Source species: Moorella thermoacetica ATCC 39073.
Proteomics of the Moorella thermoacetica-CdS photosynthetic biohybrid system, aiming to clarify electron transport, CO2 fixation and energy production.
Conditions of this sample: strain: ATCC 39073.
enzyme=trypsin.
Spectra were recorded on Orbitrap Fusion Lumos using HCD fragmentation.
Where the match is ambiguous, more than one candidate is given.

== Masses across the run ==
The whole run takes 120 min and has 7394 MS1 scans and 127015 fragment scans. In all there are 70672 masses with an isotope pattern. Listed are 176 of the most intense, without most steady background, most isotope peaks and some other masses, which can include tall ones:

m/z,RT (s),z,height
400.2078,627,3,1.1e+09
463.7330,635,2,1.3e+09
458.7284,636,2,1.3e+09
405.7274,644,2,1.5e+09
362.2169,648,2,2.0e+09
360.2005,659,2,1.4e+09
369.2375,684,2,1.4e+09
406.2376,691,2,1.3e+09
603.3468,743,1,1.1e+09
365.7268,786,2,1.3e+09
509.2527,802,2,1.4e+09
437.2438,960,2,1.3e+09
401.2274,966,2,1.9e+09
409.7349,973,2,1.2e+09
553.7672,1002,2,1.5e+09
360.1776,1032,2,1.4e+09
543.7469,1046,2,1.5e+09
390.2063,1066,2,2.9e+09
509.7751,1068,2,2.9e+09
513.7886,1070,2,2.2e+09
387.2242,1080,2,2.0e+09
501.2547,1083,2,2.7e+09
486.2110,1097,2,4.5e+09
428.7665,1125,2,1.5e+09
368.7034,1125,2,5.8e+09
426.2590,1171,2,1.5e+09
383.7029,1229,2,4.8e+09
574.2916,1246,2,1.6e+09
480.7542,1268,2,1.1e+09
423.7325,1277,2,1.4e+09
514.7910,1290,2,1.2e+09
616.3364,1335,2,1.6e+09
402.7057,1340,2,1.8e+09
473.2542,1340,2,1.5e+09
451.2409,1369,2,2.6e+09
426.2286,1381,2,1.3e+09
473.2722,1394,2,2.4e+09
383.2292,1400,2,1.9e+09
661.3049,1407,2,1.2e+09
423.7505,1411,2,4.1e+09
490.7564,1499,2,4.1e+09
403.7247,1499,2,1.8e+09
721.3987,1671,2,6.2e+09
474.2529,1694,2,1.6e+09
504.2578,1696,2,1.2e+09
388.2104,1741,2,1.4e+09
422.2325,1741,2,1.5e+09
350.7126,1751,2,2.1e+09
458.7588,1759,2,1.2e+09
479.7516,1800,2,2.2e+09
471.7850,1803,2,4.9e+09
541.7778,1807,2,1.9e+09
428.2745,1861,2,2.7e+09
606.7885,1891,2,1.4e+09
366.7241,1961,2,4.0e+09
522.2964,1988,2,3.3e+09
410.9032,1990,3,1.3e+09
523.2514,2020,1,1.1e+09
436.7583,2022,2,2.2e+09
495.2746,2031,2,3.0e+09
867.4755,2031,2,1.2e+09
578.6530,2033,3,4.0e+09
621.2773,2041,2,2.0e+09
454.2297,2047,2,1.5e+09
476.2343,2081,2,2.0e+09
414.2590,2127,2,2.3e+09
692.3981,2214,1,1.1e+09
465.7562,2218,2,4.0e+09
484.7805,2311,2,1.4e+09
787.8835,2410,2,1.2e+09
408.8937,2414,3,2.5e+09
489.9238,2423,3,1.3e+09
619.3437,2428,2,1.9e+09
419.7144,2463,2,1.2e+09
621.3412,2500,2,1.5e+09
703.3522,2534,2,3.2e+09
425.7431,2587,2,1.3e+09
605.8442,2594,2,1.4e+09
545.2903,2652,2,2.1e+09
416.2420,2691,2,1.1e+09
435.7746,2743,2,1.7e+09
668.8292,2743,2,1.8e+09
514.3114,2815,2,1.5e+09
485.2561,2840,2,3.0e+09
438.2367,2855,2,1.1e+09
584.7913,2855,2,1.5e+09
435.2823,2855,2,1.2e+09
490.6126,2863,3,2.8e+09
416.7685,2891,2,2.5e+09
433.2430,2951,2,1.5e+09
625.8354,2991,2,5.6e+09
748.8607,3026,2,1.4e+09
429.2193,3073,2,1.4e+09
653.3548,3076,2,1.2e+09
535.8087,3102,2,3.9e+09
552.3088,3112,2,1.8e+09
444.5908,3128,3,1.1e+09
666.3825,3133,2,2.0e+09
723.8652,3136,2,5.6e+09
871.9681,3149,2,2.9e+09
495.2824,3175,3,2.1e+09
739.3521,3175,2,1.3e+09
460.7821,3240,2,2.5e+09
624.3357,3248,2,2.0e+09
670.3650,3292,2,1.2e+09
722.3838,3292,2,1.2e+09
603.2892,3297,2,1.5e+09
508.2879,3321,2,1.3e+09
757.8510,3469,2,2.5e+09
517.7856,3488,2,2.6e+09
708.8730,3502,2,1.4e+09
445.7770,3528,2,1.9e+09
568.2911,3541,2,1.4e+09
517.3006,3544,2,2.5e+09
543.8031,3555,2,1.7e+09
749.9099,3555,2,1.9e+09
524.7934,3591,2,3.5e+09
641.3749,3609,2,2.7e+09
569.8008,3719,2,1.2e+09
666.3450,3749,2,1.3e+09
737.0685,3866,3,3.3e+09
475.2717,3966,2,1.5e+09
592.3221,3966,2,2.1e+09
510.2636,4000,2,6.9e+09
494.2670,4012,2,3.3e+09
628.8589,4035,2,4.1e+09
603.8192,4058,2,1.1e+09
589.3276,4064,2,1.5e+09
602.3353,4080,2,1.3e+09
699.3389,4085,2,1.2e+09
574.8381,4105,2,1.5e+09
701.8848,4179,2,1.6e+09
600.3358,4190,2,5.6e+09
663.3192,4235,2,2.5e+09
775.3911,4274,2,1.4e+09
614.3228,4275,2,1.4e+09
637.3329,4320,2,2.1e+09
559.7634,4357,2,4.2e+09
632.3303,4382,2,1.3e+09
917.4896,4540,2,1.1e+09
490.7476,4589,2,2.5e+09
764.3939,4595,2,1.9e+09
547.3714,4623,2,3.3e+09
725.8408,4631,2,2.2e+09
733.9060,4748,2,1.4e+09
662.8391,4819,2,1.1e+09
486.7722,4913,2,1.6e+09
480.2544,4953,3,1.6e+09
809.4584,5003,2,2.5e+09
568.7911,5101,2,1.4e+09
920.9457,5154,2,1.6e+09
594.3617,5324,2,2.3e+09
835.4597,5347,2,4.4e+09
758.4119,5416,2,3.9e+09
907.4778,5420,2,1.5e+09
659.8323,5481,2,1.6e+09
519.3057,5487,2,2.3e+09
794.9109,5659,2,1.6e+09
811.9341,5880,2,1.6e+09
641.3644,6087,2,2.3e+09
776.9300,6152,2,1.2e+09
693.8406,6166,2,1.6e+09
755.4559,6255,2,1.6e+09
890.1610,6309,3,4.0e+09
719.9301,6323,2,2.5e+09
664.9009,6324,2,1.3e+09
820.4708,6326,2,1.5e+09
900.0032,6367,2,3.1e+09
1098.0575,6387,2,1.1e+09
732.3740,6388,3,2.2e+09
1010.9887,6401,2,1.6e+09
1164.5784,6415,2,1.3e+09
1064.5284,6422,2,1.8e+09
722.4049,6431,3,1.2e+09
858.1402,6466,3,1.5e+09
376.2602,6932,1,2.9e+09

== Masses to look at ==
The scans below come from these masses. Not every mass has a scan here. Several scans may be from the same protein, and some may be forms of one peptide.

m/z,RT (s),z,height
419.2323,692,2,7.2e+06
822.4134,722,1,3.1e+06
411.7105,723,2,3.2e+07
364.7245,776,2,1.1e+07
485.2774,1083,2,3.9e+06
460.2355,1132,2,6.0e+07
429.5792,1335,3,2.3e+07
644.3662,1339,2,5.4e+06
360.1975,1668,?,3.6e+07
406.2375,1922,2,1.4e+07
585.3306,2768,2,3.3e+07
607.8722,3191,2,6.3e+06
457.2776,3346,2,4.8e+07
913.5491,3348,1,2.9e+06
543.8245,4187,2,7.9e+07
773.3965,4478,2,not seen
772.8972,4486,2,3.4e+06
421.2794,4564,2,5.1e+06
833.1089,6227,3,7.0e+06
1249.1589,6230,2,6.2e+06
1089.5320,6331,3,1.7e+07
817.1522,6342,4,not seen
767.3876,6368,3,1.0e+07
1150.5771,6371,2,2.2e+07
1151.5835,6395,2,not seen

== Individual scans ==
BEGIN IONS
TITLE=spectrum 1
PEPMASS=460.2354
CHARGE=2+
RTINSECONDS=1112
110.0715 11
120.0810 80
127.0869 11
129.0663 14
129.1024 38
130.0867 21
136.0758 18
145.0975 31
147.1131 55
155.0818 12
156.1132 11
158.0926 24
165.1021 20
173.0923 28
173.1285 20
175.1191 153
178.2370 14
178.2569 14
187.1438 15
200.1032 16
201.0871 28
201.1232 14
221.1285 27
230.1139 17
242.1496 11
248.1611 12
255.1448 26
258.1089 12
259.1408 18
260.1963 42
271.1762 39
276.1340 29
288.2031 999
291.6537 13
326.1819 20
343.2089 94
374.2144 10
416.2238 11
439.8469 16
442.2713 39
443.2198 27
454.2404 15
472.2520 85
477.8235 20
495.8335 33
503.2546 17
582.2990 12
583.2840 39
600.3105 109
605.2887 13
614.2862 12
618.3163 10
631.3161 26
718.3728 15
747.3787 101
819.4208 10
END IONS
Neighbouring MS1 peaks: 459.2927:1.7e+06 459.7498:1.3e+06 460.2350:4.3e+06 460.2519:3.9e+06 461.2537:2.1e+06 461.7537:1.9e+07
Peak identities: y1+ (175.1191) | y3+ (343.2089) | y4+ (472.2520) | y5+ (600.3105) | y6+ (747.3787) | b2+ (173.0923) | y1-NH3+ (158.0926) | y3-NH3+ (326.1819) | y4-H2O+ (454.2404) | y5-H2O+ (582.2990) | y5-NH3+ (583.2840) | y5-H2O++ (291.6537) | b2-H2O+ (155.0818) | a2+ (145.0975) | immonium F (120.0810)
Top hit: ATFQEPAR (99%)
Source protein: Dihydroorotase (Moth_1302, Q2RIX4)

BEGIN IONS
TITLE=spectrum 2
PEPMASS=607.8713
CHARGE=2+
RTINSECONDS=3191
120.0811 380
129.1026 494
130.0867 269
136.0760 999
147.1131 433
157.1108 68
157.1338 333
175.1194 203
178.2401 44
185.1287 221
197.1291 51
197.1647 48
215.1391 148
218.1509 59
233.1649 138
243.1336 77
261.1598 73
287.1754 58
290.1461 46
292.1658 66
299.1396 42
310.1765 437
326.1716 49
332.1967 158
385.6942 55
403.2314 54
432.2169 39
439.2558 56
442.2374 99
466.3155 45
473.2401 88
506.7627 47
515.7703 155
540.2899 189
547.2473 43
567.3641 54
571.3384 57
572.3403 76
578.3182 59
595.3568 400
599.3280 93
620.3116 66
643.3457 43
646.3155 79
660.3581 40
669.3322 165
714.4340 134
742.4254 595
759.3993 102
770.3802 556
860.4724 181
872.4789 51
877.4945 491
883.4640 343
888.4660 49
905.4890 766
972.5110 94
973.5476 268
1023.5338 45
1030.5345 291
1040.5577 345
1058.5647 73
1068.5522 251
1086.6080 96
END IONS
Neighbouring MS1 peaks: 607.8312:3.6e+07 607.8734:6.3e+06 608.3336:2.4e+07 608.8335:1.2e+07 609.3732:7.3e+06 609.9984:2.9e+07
Peak identities: y1+ (147.1131) | y2+ (218.1509) | y6+ (660.3581) | y8+ (860.4724) | y9+ (973.5476) | y1-H2O+ (129.1026) | y1-NH3+ (130.0867)
Top hit: KLLSLEEAIAK (90%)
Source protein: Dihydroorotase (Moth_1302, Q2RIX4)
Probably co-isolated: RPVLEFYYK (2+, m/z 607.83): y2+ (310.1765) | b4+ (466.3155) | y3+ (473.2401) | b5+ (595.3568) | y4+ (620.3116) | b6+ (742.4254) | b7+ (905.4890) | y8+ (1058.5647) | b8+ (1068.5522)

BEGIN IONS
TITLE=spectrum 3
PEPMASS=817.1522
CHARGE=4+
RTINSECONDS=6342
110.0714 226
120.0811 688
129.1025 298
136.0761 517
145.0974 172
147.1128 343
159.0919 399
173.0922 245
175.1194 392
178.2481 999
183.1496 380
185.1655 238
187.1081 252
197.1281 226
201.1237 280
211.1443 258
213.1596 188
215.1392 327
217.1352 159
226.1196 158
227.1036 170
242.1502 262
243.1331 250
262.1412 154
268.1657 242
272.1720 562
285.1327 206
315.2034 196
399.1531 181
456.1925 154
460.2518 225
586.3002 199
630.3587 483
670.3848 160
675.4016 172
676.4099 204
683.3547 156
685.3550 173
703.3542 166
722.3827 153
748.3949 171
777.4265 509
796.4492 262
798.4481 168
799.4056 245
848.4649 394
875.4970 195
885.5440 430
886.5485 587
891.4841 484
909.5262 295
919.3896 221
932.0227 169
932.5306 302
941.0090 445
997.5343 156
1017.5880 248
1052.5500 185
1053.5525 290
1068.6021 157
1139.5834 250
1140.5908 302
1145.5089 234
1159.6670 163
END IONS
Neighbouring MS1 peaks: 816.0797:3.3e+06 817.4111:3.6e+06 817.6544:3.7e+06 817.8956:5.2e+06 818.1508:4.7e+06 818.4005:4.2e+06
Peak identities: y1+ (175.1194) | y6+ (683.3547) | y7+ (796.4492) | y8+ (909.5262) | y10+ (1159.6670) | y16++ (891.4841) | y17++ (941.0090) | y18-H2O++ (997.5343) | immonium H (110.0714) | immonium Y (136.0761) | immonium W (159.0919)
Top hit: AWQEGLPGWDNMVSSLGYDHLIINAVSHR (90%)
Source protein: Dihydroorotase (Moth_1302, Q2RIX4)

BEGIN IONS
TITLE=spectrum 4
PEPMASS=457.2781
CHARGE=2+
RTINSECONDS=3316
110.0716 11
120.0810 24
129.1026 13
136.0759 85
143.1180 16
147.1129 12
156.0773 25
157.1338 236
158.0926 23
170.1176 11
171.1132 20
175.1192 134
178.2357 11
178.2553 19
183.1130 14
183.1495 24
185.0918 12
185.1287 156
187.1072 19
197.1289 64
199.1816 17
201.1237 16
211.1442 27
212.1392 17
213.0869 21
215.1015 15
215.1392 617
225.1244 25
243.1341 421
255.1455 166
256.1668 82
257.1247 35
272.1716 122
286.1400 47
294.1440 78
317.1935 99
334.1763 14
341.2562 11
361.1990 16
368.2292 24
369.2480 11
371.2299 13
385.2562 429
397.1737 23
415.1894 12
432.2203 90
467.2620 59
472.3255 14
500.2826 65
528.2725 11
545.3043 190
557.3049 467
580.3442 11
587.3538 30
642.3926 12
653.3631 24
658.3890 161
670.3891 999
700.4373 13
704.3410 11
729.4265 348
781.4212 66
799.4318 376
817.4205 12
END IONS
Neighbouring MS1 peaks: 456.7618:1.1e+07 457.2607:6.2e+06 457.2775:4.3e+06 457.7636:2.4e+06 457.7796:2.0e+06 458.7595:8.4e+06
Peak identities: y1+ (175.1192) | y3+ (317.1935) | y4+ (432.2203) | y5+ (545.3043) | y6+ (658.3890) | y7+ (729.4265) | b2+ (185.1287) | b3+ (256.1668) | b4+ (369.2480) | y1-NH3+ (158.0926) | y4-NH3+ (415.1894) | a2+ (157.1338) | a4+ (341.2562)
Top hit: ALALLDAAR (99%)
Source protein: Dihydroorotase (Moth_1302, Q2RIX4)
Probably co-isolated: IELGDLPR (2+, m/z 456.76): b2+ (243.1341) | y2+ (272.1716) | y3+ (385.2562) | y4+ (500.2826) | y5+ (557.3049) | y6+ (670.3891) | y7+ (799.4318)

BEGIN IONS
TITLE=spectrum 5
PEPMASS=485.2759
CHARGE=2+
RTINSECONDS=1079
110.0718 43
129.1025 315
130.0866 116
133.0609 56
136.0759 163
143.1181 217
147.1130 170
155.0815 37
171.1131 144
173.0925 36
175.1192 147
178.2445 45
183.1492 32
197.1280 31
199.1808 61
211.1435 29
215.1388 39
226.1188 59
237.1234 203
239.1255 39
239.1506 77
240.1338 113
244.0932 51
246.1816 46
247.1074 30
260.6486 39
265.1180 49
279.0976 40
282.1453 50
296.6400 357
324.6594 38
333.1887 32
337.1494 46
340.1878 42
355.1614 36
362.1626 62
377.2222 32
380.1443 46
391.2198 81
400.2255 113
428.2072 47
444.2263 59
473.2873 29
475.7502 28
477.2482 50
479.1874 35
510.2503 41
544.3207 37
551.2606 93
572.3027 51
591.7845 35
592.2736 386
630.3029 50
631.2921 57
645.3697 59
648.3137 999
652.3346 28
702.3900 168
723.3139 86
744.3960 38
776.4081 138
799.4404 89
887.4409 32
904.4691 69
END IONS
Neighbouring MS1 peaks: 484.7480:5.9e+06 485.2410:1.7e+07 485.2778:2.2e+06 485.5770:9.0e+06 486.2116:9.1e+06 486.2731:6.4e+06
Peak identities: y1+ (175.1192) | y4+ (473.2873) | y5+ (544.3207) | y6+ (645.3697) | y7+ (702.3900) | y8+ (799.4404) | y8++ (400.2255) | b2+ (171.1131) | y8-H2O++ (391.2198) | a2+ (143.1181)
Top hit: VAPGTANLAR (99%)
Source protein: Nicotinate-nucleotide--dimethylbenzimidazole phosphoribosyltransferase (Moth_1101, Q2RJH4)

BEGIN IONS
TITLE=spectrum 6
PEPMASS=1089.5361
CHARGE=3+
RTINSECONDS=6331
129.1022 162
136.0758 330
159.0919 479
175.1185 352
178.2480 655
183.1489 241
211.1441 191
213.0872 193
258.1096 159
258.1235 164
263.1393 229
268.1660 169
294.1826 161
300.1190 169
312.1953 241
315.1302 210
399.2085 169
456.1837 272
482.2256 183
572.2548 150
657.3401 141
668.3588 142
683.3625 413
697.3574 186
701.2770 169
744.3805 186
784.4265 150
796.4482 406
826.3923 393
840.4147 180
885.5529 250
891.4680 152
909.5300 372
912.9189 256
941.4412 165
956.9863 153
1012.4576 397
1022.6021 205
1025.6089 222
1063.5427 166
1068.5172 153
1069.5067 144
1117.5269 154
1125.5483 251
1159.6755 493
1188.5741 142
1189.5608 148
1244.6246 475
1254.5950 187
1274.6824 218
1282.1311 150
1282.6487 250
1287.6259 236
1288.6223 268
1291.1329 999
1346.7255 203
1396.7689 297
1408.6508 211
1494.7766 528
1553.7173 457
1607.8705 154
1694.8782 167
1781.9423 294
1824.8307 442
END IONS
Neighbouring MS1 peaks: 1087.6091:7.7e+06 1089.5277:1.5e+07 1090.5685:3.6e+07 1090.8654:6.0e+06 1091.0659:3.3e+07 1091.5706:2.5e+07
Peak identities: y1+ (175.1185) | y3+ (399.2085) | y6+ (683.3625) | y7+ (796.4482) | y8+ (909.5300) | y9+ (1022.6021) | y10+ (1159.6755) | y11+ (1274.6824) | y13+ (1494.7766) | y14+ (1607.8705) | y15+ (1694.8782) | y16+ (1781.9423) | y16++ (891.4680) | y19++ (1063.5427) | y23++ (1291.1329) | b2+ (258.1235) | b5+ (572.2548) | y23-H2O++ (1282.1311) | int. GLP (268.1660) | int. QEG (315.1302) | int. PGWD (456.1837) | immonium Y (136.0758) | immonium W (159.0919)
Top hit: AWQEGLPGWDNMVSSLGYDHLIINAVSHR picked at isotope +1 (98%)
Source protein: Dihydroorotase (Moth_1302, Q2RIX4)

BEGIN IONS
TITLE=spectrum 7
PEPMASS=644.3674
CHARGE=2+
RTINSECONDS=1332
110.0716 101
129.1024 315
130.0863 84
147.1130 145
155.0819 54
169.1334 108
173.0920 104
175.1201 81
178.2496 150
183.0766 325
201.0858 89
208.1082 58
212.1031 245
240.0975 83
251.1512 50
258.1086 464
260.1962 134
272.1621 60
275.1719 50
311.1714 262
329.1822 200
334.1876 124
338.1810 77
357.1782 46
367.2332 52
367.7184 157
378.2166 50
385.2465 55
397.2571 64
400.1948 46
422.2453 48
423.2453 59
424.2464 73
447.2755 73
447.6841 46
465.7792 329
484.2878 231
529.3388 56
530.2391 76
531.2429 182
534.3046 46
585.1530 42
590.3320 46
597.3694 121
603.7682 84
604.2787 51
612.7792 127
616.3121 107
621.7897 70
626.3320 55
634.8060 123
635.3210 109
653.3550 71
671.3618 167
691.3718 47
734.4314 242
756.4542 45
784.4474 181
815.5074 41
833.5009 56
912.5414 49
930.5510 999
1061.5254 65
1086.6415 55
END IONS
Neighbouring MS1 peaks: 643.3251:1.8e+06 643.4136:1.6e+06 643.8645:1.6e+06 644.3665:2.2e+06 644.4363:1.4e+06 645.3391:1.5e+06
Peak identities: y1+ (147.1130) | y2+ (260.1962) | y3+ (397.2571) | y4+ (484.2878) | y5+ (597.3694) | y6+ (734.4314) | y6++ (367.7184) | y7+ (833.5009) | y8+ (930.5510) | y8++ (465.7792) | y10+ (1086.6415) | b2+ (201.0858) | b3+ (258.1086) | b4+ (357.1782) | y1-H2O+ (129.1024) | y1-NH3+ (130.0863) | y8-H2O+ (912.5414) | b2-H2O+ (183.0766) | b3-H2O+ (240.0975) | a2+ (173.0920) | a4+ (329.1822) | int. HI (251.1512) | int. PVH (334.1876) | int. HIS (338.1810) | int. PVHIS (534.3046) | int. PVHISH (671.3618) | immonium H (110.0716)
Top hit: EAGVPVHISHLK picked at isotope +1 (99%)
Source protein: Dihydroorotase (Moth_1302, Q2RIX4)

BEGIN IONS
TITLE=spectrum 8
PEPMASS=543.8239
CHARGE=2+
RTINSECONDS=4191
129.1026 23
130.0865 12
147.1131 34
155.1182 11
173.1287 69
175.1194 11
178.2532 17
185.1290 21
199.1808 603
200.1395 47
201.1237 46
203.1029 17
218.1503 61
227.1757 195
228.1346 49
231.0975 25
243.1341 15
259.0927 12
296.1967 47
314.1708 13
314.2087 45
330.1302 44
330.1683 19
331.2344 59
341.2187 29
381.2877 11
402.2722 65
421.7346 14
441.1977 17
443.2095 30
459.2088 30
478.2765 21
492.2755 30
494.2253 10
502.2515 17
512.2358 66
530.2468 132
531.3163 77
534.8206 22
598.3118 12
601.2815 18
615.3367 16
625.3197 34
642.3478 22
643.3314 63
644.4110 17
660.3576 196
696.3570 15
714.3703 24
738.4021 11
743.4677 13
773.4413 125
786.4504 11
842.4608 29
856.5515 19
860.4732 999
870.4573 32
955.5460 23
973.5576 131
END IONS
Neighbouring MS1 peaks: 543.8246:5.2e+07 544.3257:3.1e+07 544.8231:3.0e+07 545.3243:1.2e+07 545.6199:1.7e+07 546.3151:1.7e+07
Compared with scan 2, this peptide measures about 128.09 Da lighter. Recurring here: scan 2's y1+, y2+, y6+, y8+ and y9+.
Peak identities: y1+ (147.1131) | y2+ (218.1503) | y3+ (331.2344) | y4+ (402.2722) | y5+ (531.3163) | y6+ (660.3576) | y7+ (773.4413) | y8+ (860.4732) | y9+ (973.5576) | b2+ (227.1757) | b3+ (314.2087) | y1-H2O+ (129.1026) | y1-NH3+ (130.0865) | y2-H2O+ (200.1395) | y2-NH3+ (201.1237) | y6-H2O+ (642.3478) | y6-NH3+ (643.3314) | y8-H2O+ (842.4608) | y8-H2O++ (421.7346) | y9-H2O+ (955.5460) | y9-H2O++ (478.2765) | b3-H2O+ (296.1967) | b7-H2O+ (738.4021) | a2+ (199.1808) | prec-H2O++ (534.8206) | int. AI (185.1290) | int. EE-CO (231.0975) | int. LE (243.1341) | int. EE (259.0927) | int. EAI (314.1708) | int. EEA (330.1302) | int. SLE (330.1683) | int. SLEE (459.2088)
Top hit: LLSLEEAIAK (99%)
Source protein: Dihydroorotase (Moth_1302, Q2RIX4)

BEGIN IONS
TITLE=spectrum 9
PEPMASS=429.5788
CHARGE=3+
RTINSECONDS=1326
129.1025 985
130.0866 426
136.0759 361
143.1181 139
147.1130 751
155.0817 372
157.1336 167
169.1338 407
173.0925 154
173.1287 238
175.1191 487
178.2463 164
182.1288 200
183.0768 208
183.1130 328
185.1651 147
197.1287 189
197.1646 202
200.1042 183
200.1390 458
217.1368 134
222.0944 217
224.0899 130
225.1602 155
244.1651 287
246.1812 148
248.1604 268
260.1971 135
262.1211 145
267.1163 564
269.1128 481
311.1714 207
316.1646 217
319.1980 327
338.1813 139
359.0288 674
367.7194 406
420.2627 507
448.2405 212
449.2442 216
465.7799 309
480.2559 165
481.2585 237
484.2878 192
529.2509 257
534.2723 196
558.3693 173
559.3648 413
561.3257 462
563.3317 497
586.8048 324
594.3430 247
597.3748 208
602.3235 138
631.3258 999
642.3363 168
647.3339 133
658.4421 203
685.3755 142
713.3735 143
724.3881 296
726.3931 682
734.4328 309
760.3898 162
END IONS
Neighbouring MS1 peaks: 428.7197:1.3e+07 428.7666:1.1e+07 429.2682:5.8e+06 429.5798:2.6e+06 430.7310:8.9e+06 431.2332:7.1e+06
Peak identities: y1+ (147.1130) | y2+ (260.1971) | y4+ (484.2878) | y5+ (597.3748) | y6+ (734.4328) | y6++ (367.7194) | y8++ (465.7799) | y1-H2O+ (129.1025) | y1-NH3+ (130.0866) | b2-H2O+ (183.0768) | a2+ (173.0925)
Top hit: EAGVPVHISHLK (99%)
Source protein: Dihydroorotase (Moth_1302, Q2RIX4)
Probably co-isolated: MYIEATK (2+, m/z 428.22): y2+ (248.1604) | y3+ (319.1980) | y4+ (448.2405) | y5+ (561.3257) | y6+ (724.3881)

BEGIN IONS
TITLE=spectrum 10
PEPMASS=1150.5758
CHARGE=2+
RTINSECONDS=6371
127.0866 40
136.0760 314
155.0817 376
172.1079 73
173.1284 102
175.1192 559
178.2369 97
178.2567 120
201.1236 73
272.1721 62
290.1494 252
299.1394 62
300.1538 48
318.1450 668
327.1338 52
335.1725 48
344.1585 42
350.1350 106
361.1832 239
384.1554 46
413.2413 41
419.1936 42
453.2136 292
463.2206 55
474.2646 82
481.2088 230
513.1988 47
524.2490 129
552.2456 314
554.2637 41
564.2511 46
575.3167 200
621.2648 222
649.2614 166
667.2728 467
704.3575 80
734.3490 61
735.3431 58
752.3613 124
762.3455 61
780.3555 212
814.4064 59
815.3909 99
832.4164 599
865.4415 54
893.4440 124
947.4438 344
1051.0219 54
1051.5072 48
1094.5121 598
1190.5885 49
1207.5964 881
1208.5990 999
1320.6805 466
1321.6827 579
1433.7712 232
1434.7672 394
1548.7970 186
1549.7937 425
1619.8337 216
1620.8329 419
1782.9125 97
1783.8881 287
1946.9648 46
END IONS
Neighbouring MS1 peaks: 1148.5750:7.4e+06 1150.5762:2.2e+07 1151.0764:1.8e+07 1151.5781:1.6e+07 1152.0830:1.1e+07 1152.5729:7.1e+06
Peak identities: y1+ (175.1192) | y2+ (290.1494) | y3+ (361.1832) | y4+ (474.2646) | y5+ (575.3167) | y6+ (704.3575) | y7+ (832.4164) | y8+ (947.4438) | y9+ (1094.5121) | y10+ (1207.5964) | y11+ (1320.6805) | y12+ (1433.7712) | y13+ (1548.7970) | y14+ (1619.8337) | b2+ (201.1236) | b7+ (752.3613) | y3-NH3+ (344.1585) | y7-H2O+ (814.4064) | y7-NH3+ (815.3909) | b7-H2O+ (734.3490) | a2+ (173.1284) | int. PG-CO (127.0866) | int. PG (155.0817) | int. YY-CO (299.1394) | int. ADL (300.1538) | int. PGY (318.1450) | int. YY (327.1338) | int. YAD (350.1350) | int. GYY (384.1554) | int. ADLI (413.2413) | int. TPGY (419.1936) | int. YADL (463.2206) | int. PGYY (481.2088) | int. YYAD (513.1988) | int. PGYYA (552.2456) | int. PGYYAD (667.2728) | immonium Y (136.0760) | y10+ iso1 (1208.5990) | y11+ iso1 (1321.6827) | y12+ iso1 (1434.7672) | y14+ iso1 (1620.8329)
Top hit: VTPGYYADLILFDQETIADR (99%)
Source protein: Dihydroorotase (Moth_1302, Q2RIX4)

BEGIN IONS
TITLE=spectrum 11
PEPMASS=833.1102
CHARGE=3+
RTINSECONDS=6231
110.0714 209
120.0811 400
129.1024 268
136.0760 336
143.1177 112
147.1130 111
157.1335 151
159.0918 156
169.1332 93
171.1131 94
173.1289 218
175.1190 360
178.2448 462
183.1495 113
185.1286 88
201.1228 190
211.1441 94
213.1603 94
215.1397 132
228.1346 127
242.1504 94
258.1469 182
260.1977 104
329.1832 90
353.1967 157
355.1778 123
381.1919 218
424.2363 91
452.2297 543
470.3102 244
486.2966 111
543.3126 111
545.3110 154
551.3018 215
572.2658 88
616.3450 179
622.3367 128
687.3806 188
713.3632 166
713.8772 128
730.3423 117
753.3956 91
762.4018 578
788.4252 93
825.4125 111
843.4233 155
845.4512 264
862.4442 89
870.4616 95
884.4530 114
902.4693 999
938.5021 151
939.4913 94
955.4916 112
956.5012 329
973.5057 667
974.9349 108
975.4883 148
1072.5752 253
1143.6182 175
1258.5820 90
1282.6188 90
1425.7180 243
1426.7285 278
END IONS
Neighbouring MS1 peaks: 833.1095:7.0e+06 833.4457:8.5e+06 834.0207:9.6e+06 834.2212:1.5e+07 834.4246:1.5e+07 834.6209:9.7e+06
Peak identities: y1+ (175.1190) | y4+ (545.3110) | y5+ (616.3450) | y6+ (687.3806) | y7+ (788.4252) | y8+ (845.4512) | y9+ (902.4693) | y10+ (973.5057) | y11+ (1072.5752) | y12+ (1143.6182) | y14+ (1426.7285) | y14++ (713.8772) | y15++ (762.4018) | b15+ (1425.7180) | y9-H2O+ (884.4530) | y10-H2O+ (955.4916) | y15-H2O++ (753.3956) | b7-H2O+ (572.2658) | b9-H2O+ (730.3423) | b10-H2O+ (843.4233) | b11-H2O+ (956.5012) | int. AV-CO (143.1177) | int. AL-CO (157.1335) | int. AV (171.1131) | int. SL-CO (173.1289) | int. LP-CO (183.1495) | int. AL (185.1286) | int. SL (201.1228) | int. LP (211.1441) | int. VAG (228.1346) | int. LQ (242.1504) | int. PWA (355.1778) | int. PPW (381.1919) | int. PPWA (452.2297) | int. PPWAV (551.3018) | int. PPWAVA (622.3367) | immonium W (159.0918)
Top hit: TAGSTTAASLLPPWAVAGGTAALQER (90%)
Source protein: Dihydroorotase (Moth_1302, Q2RIX4)

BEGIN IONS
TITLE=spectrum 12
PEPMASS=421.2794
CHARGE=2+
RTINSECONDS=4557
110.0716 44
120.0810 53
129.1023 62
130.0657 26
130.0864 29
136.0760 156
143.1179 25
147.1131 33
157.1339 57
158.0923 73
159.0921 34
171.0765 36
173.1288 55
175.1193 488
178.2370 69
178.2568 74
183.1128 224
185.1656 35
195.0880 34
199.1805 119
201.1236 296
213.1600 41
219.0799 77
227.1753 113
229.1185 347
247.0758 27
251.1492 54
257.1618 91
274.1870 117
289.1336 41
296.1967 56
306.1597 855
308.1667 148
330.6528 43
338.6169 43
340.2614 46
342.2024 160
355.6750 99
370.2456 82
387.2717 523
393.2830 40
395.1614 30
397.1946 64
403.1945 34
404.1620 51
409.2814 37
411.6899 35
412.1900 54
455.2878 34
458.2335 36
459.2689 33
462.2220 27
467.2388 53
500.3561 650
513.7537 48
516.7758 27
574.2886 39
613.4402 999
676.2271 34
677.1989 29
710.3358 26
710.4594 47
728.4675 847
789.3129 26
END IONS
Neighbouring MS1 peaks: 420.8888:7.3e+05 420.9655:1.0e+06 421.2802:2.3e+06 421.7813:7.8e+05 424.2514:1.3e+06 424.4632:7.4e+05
Peak identities: y1+ (175.1193) | y2+ (274.1870) | y3+ (387.2717) | y4+ (500.3561) | y5+ (613.4402) | y6+ (728.4675) | b2+ (229.1185) | b3+ (342.2024) | b4+ (455.2878) | y1-NH3+ (158.0923) | y2-NH3+ (257.1618) | y3-NH3+ (370.2456) | y6-H2O+ (710.4594) | a2+ (201.1236) | int. LV-CO (185.1656) | int. LL-CO (199.1805) | int. LV (213.1600) | int. LL (227.1753) | int. LLL (340.2614)
Top hit: LDLLLVR (99%)
Source protein: Hemolysin A (Moth_1510, Q2RIC0)

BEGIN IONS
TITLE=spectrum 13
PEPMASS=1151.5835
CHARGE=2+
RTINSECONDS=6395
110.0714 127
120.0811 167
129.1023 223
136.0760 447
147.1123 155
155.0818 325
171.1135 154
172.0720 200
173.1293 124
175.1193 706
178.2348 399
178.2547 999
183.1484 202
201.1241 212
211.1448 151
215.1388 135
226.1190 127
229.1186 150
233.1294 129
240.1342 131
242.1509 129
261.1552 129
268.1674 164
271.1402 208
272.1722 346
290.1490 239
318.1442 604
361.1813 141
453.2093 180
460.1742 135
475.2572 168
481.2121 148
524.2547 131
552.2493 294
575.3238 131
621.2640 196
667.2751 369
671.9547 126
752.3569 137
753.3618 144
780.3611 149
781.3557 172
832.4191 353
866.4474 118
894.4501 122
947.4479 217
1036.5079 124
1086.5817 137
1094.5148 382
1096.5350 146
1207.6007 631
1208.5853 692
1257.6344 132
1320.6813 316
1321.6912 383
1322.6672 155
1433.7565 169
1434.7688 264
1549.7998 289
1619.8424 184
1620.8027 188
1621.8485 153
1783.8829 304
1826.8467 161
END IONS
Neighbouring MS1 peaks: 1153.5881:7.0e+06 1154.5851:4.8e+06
Peak identities: y1+ (175.1193) | y2+ (290.1490) | y3+ (361.1813) | y5+ (575.3238) | y7+ (832.4191) | y8+ (947.4479) | y9+ (1094.5148) | y10+ (1207.6007) | y11+ (1320.6813) | y12+ (1433.7565) | y14+ (1619.8424) | b2+ (201.1241) | b7+ (752.3569) | a2+ (173.1293) | int. PGY (318.1442) | int. PGYY (481.2121) | int. PGYYA (552.2493) | int. PGYYAD (667.2751) | immonium F (120.0811) | immonium Y (136.0760) | b7+ iso1 (753.3618) | y11+ iso1 (1321.6912) | y12+ iso1 (1434.7688)
Top hit: VTPGYYADLILFDQETIADR picked at isotope +2 (99%)
Source protein: Dihydroorotase (Moth_1302, Q2RIX4)

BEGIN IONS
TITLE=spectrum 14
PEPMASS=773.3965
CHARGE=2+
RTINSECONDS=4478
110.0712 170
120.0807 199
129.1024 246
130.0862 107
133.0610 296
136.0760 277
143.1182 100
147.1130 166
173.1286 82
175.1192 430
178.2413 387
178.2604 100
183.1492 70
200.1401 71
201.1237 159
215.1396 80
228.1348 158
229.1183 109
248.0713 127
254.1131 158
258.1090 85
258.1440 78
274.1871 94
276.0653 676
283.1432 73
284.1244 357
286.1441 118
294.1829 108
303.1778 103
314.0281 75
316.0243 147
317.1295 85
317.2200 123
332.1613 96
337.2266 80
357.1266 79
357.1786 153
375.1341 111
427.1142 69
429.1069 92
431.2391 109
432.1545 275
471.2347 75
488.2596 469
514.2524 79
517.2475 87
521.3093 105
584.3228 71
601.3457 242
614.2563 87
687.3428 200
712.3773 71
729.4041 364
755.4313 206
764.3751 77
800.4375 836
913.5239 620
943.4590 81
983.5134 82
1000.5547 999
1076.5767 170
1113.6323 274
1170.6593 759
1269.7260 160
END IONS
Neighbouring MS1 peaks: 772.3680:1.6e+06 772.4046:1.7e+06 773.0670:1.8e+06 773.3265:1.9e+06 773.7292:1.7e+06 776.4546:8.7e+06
Peak identities: y1+ (175.1192) | y2+ (303.1778) | y3+ (431.2391) | y4+ (488.2596) | y5+ (601.3457) | y6+ (729.4041) | y7+ (800.4375) | y8+ (913.5239) | y9+ (1000.5547) | y10+ (1113.6323) | y11+ (1170.6593) | y12+ (1269.7260) | b2+ (276.0653) | b3+ (375.1341) | b4+ (432.1545) | y4-NH3+ (471.2347) | y6-NH3+ (712.3773) | b3-H2O+ (357.1266) | b6-H2O+ (614.2563) | a2+ (248.0713) | int. LS-CO (173.1286) | int. LS (201.1237) | int. GLS (258.1440) | int. C[Carbamidomethyl]VG (317.1295)
Top hit: DC[Carbamidomethyl]VGLSLAQIGQQR picked at isotope +1 (99%)
Source protein: Dihydroorotase (Moth_1302, Q2RIX4)

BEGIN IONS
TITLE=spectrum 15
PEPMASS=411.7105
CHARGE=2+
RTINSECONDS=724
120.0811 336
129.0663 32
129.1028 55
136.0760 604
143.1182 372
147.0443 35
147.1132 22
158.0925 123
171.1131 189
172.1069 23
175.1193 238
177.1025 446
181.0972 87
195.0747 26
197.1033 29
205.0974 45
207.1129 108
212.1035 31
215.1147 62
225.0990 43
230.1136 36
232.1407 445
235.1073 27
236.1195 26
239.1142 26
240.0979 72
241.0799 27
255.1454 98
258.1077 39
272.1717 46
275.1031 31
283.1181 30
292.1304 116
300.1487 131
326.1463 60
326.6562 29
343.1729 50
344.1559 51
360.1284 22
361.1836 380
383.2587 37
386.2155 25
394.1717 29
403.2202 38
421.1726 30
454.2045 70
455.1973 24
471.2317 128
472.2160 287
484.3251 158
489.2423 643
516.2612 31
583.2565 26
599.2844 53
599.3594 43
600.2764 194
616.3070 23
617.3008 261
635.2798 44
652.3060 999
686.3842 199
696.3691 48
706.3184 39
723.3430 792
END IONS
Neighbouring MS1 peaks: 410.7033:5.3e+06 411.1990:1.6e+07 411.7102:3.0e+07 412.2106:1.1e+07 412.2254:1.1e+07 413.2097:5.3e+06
Peak identities: y1+ (175.1193) | y2+ (232.1407) | y3+ (361.1836) | y4+ (489.2423) | y5+ (652.3060) | y5++ (326.6562) | y6+ (723.3430) | b2+ (171.1131) | y1-NH3+ (158.0925) | y2-NH3+ (215.1147) | y3-H2O+ (343.1729) | y3-NH3+ (344.1559) | y4-H2O+ (471.2317) | y4-NH3+ (472.2160) | y4-H2O++ (236.1195) | y5-NH3+ (635.2798) | y6-NH3+ (706.3184) | a2+ (143.1182) | int. AY-CO (207.1129) | int. QE-CO (230.1136) | int. AY (235.1073) | int. QE-H2O (240.0979) | int. QE (258.1077) | int. YQ (292.1304) | int. YQE (421.1726) | immonium Y (136.0760)
Top hit: VAYQEGR (99%)
Source protein: Dihydroorotase (Moth_1302, Q2RIX4)

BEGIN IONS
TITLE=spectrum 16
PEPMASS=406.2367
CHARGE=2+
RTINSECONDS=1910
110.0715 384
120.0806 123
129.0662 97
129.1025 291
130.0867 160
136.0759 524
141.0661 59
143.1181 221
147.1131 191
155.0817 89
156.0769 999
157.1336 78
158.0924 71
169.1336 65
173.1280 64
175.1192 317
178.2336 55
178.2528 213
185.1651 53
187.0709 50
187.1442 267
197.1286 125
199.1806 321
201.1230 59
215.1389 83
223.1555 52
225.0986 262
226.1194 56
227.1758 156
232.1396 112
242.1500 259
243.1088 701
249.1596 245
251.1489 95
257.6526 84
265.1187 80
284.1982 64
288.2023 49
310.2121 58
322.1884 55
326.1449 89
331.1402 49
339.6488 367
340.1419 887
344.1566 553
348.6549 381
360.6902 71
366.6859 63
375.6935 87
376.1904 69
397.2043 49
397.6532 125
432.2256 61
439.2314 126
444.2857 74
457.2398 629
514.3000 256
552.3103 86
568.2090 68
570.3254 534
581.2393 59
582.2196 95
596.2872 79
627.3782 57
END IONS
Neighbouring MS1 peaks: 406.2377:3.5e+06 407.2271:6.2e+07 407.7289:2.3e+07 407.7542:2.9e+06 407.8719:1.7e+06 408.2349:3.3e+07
Peak identities: y1+ (156.0769) | y2+ (243.1088) | y3+ (344.1566) | y4+ (457.2398) | y5+ (570.3254) | b2+ (129.0662) | b3+ (242.1500) | y2-H2O+ (225.0986) | y3-H2O+ (326.1449) | y4-H2O+ (439.2314) | y5-H2O+ (552.3103) | int. GII (284.1982) | immonium H (110.0715)
Top hit: AGIILTSH (99%)
Source protein: Dihydroorotase (Moth_1302, Q2RIX4)

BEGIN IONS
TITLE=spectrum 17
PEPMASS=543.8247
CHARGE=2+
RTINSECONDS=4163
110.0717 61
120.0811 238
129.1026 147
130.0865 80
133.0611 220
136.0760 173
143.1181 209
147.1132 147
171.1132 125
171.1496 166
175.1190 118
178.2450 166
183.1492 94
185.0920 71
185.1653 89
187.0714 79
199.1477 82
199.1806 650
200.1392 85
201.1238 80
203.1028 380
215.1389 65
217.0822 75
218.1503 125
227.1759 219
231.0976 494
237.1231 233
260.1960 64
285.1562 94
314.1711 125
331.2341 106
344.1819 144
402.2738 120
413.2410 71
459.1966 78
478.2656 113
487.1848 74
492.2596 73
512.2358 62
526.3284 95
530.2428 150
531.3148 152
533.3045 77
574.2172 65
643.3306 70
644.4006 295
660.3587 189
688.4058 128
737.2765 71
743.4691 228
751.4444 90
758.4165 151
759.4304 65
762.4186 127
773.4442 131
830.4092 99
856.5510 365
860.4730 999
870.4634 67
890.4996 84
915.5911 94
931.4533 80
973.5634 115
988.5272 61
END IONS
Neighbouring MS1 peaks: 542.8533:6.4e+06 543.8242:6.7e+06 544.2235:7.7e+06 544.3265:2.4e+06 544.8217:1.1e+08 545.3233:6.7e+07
Peak identities: y1+ (147.1132) | y2+ (218.1503) | y3+ (331.2341) | y4+ (402.2738) | y5+ (531.3148) | y6+ (644.4006) | y7+ (743.4691) | y8+ (856.5510) | b2+ (231.0976) | b3+ (344.1819) | y1-H2O+ (129.1026) | y1-NH3+ (130.0865) | y2-H2O+ (200.1392) | y2-NH3+ (201.1238) | a2+ (203.1028) | int. LEA (314.1711) | int. VLEA (413.2410)
Top hit: TELVLEAIAK (55%); alternatively LLSLEEAIAK (35%)
The fragments do not clearly separate these candidates.
Source protein: Trigger factor (tig, Q2RL32), if the peptide is right

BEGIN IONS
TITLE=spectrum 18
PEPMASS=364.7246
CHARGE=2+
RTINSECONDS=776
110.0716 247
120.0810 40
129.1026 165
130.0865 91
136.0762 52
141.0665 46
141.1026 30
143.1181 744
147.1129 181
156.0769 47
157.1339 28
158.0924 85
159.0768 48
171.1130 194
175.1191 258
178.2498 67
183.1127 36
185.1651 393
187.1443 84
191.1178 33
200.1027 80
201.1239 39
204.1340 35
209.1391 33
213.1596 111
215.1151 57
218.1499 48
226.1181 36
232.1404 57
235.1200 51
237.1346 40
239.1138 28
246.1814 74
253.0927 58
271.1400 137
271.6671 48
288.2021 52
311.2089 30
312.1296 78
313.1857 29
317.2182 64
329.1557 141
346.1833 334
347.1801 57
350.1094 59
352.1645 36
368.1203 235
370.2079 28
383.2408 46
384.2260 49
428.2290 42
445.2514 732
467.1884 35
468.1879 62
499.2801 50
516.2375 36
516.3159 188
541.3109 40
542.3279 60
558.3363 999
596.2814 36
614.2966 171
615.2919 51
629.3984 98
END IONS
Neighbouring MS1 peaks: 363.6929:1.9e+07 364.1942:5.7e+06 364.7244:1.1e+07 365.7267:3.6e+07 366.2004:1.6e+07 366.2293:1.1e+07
Peak identities: y1+ (175.1191) | y2+ (232.1404) | y3+ (346.1833) | y4+ (445.2514) | y5+ (558.3363) | b2+ (171.1130) | y1-NH3+ (158.0924) | y2-NH3+ (215.1151) | y3-NH3+ (329.1557) | y4-NH3+ (428.2290) | y5-NH3+ (541.3109) | a2+ (143.1181) | int. VI-CO (185.1651) | int. VI (213.1596) | int. VNG (271.1400) | int. IVNG (384.2260)
Top hit: AVIVNGR (99%)
Source protein: Dihydroorotase (Moth_1302, Q2RIX4)

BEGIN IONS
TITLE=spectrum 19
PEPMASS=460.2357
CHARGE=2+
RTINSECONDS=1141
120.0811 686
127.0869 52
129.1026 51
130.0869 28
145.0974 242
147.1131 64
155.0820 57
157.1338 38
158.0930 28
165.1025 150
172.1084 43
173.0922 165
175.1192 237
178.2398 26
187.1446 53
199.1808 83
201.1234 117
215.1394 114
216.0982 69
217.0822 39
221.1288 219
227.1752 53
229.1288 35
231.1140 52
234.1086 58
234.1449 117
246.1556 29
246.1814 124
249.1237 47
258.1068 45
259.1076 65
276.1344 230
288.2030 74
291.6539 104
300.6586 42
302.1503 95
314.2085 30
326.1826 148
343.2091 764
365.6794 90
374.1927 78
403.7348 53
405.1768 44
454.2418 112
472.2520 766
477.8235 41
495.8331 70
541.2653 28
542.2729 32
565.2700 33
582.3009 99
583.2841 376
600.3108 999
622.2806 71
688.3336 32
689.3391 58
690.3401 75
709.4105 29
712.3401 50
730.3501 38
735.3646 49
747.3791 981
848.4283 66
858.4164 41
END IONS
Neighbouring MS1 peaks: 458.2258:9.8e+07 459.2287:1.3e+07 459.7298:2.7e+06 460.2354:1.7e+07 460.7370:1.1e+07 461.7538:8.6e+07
Same precursor as scan 1 and at about the same time. Shared peaks include that scan's b2+, y1+, y3+, y4+, y5+ and y6+.
Peak identities: y1+ (175.1192) | y2+ (246.1556) | y3+ (343.2091) | y4+ (472.2520) | y5+ (600.3108) | y5++ (300.6586) | y6+ (747.3791) | y6++ (374.1927) | y7+ (848.4283) | b2+ (173.0922) | y1-NH3+ (158.0930) | y2-NH3+ (229.1288) | y3-NH3+ (326.1826) | y4-H2O+ (454.2418) | y5-H2O+ (582.3009) | y5-NH3+ (583.2841) | y5-H2O++ (291.6539) | y6-NH3+ (730.3501) | y6-NH3++ (365.6794) | b2-H2O+ (155.0820) | b3-H2O+ (302.1503) | a2+ (145.0974) | int. TF-CO (221.1288) | int. TF-H2O (231.1140) | int. TF (249.1237) | int. QE (258.1068) | int. FQ (276.1344) | int. FQE (405.1768) | immonium F (120.0811)
Top hit: ATFQEPAR (99%)
Source protein: Dihydroorotase (Moth_1302, Q2RIX4)

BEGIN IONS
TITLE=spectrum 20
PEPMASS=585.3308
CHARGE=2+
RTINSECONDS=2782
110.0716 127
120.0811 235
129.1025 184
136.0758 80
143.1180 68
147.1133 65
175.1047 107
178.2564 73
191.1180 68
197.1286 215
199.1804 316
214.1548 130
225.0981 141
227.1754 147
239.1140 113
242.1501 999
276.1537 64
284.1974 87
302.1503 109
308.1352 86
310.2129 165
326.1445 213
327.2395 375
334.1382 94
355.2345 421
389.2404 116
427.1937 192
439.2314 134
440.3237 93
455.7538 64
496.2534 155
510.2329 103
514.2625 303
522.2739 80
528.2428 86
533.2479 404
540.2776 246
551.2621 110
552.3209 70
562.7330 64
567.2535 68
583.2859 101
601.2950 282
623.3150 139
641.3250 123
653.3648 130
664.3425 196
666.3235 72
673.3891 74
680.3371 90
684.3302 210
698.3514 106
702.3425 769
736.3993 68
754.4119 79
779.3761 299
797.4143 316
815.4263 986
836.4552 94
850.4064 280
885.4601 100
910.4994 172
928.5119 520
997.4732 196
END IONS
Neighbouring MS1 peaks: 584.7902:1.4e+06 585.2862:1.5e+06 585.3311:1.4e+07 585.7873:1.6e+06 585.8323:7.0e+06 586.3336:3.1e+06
Against scan 16, this peptide measures about 358.19 Da heavier. The peaks in common include scan 16's b3+. Moved by the same mass: scan 16's y1+ to 514.2625 (y5+ here), y2+ to 601.2950 (y6+ here), y3+ to 702.3425 (y7+ here), y4+ to 815.4263 (y8+ here), y5+ to 928.5119 (y9+ here).
Peak identities: y3+ (276.1537) | y5+ (514.2625) | y6+ (601.2950) | y7+ (702.3425) | y8+ (815.4263) | y9+ (928.5119) | b3+ (242.1501) | b4+ (355.2345) | y5-H2O+ (496.2534) | y6-H2O+ (583.2859) | y7-H2O+ (684.3302) | y8-H2O+ (797.4143) | y9-H2O+ (910.4994) | y9-H2O++ (455.7538) | a3+ (214.1548) | a4+ (327.2395) | int. II-CO (199.1804) | int. SH (225.0981) | int. II (227.1754) | int. HT (239.1140) | int. GII (284.1974) | int. TSH-H2O (308.1352) | int. TSH (326.1445) | int. TSHT (427.1937) | int. LTSH (439.2314) | immonium H (110.0716)
Top hit: AGIILTSHTTGV (99%)
Source protein: Dihydroorotase (Moth_1302, Q2RIX4)

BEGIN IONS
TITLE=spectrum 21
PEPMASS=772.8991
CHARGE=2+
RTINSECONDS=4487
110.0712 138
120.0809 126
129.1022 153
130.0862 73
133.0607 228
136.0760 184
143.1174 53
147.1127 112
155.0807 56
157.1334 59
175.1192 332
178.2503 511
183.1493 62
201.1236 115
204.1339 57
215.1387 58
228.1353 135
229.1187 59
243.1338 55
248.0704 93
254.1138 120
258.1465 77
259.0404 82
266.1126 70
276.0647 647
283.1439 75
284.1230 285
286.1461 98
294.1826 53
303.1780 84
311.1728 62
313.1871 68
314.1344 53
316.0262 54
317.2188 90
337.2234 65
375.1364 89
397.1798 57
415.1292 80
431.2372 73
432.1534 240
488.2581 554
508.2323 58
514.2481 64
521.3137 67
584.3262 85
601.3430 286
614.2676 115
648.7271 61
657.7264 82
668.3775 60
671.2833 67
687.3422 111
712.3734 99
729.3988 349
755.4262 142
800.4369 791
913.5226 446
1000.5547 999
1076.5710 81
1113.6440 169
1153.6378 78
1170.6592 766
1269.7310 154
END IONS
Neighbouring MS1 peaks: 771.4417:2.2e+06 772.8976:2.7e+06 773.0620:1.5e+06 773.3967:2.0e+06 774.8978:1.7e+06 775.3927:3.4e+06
Peak identities: y1+ (175.1192) | y2+ (303.1780) | y3+ (431.2372) | y4+ (488.2581) | y5+ (601.3430) | y6+ (729.3988) | y7+ (800.4369) | y8+ (913.5226) | y9+ (1000.5547) | y10+ (1113.6440) | y11+ (1170.6592) | y12+ (1269.7310) | b2+ (276.0647) | b3+ (375.1364) | b4+ (432.1534) | y6-NH3+ (712.3734) | y11-NH3+ (1153.6378) | a2+ (248.0704) | int. LS (201.1236) | int. GLS (258.1465) | int. LAQ (313.1871)
Top hit: DC[Carbamidomethyl]VGLSLAQIGQQR (99%)
Source protein: Dihydroorotase (Moth_1302, Q2RIX4)

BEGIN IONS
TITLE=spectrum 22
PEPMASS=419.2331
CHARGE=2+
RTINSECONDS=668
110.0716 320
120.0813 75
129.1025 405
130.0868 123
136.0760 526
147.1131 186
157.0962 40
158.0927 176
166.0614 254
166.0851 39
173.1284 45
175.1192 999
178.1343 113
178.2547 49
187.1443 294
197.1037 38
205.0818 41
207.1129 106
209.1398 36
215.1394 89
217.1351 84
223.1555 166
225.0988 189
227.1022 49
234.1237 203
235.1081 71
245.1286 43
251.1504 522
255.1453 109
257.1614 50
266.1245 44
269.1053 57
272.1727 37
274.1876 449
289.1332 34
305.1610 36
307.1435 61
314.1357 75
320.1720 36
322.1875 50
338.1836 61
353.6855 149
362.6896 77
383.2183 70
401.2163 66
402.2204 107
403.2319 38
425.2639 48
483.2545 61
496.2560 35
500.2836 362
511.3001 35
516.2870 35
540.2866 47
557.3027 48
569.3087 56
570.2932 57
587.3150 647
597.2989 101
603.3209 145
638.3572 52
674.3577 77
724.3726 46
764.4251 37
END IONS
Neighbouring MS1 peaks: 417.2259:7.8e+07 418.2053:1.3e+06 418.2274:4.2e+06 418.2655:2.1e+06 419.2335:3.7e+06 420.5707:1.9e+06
Peak identities: y1+ (175.1192) | y2+ (274.1876) | y3+ (403.2319) | y4+ (500.2836) | y5+ (587.3150) | y6+ (724.3726) | y6++ (362.6896) | b2+ (251.1504) | b3+ (338.1836) | y1-NH3+ (158.0927) | y2-NH3+ (257.1614) | y4-NH3+ (483.2545) | y5-H2O+ (569.3087) | y5-NH3+ (570.2932) | y6-H2O++ (353.6855) | b3-H2O+ (320.1720) | a2+ (223.1555) | int. HS-CO (197.1037) | int. HS (225.0988) | int. PE (227.1022) | int. SPE (314.1357) | immonium H (110.0716)
Top hit: LHSPEVR (99%)
Source protein: Dihydroorotase (Moth_1302, Q2RIX4)

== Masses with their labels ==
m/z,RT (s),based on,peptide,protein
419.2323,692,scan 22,LHSPEVR,Dihydroorotase (Q2RIX4)
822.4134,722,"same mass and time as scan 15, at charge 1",VAYQEGR,Dihydroorotase (Q2RIX4)
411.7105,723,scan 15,VAYQEGR,Dihydroorotase (Q2RIX4)
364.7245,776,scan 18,AVIVNGR,Dihydroorotase (Q2RIX4)
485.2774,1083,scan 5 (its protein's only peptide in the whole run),VAPGTANLAR,Nicotinate-nucleotide--dimethylbenzimidazole phosphoribosyltransferase (Q2RJH4) (rests on one peptide)
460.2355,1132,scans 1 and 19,ATFQEPAR,Dihydroorotase (Q2RIX4)
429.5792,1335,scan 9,EAGVPVHISHLK,Dihydroorotase (Q2RIX4)
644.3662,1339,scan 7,EAGVPVHISHLK picked at isotope +1,Dihydroorotase (Q2RIX4)
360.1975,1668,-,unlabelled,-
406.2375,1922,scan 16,AGIILTSH,Dihydroorotase (Q2RIX4)
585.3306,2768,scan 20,AGIILTSHTTGV,Dihydroorotase (Q2RIX4)
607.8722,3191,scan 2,KLLSLEEAIAK,Dihydroorotase (Q2RIX4)
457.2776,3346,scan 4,ALALLDAAR,Dihydroorotase (Q2RIX4)
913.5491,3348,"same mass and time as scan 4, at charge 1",ALALLDAAR,Dihydroorotase (Q2RIX4)
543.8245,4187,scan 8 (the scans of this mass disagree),LLSLEEAIAK,Dihydroorotase (Q2RIX4)
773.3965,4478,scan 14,DC[Carbamidomethyl]VGLSLAQIGQQR picked at isotope +1,Dihydroorotase (Q2RIX4)
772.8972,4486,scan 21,DC[Carbamidomethyl]VGLSLAQIGQQR,Dihydroorotase (Q2RIX4)
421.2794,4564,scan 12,LDLLLVR,Hemolysin A (Q2RIC0)
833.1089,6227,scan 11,TAGSTTAASLLPPWAVAGGTAALQER,Dihydroorotase (Q2RIX4)
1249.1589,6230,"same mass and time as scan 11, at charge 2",TAGSTTAASLLPPWAVAGGTAALQER,Dihydroorotase (Q2RIX4)
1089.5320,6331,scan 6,AWQEGLPGWDNMVSSLGYDHLIINAVSHR picked at isotope +1,Dihydroorotase (Q2RIX4)
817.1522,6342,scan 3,AWQEGLPGWDNMVSSLGYDHLIINAVSHR,Dihydroorotase (Q2RIX4)
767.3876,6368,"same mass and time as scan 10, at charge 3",VTPGYYADLILFDQETIADR,Dihydroorotase (Q2RIX4)
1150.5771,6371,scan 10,VTPGYYADLILFDQETIADR,Dihydroorotase (Q2RIX4)
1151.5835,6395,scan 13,VTPGYYADLILFDQETIADR picked at isotope +2,Dihydroorotase (Q2RIX4)

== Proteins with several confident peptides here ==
- Scans 1, 2, 3, 4, 6, 7, 8, 9, 10, 11, 13, 14, 15, 16, 18, 19, 20, 21 and 22: 14 peptides of Dihydroorotase (Moth_1302, Q2RIX4). These scans cover residues 240-251, 264-272, 286-318, 324-352, 356-369, 442-452, 469-496, 503-516 and 522-533 of its 533 residues.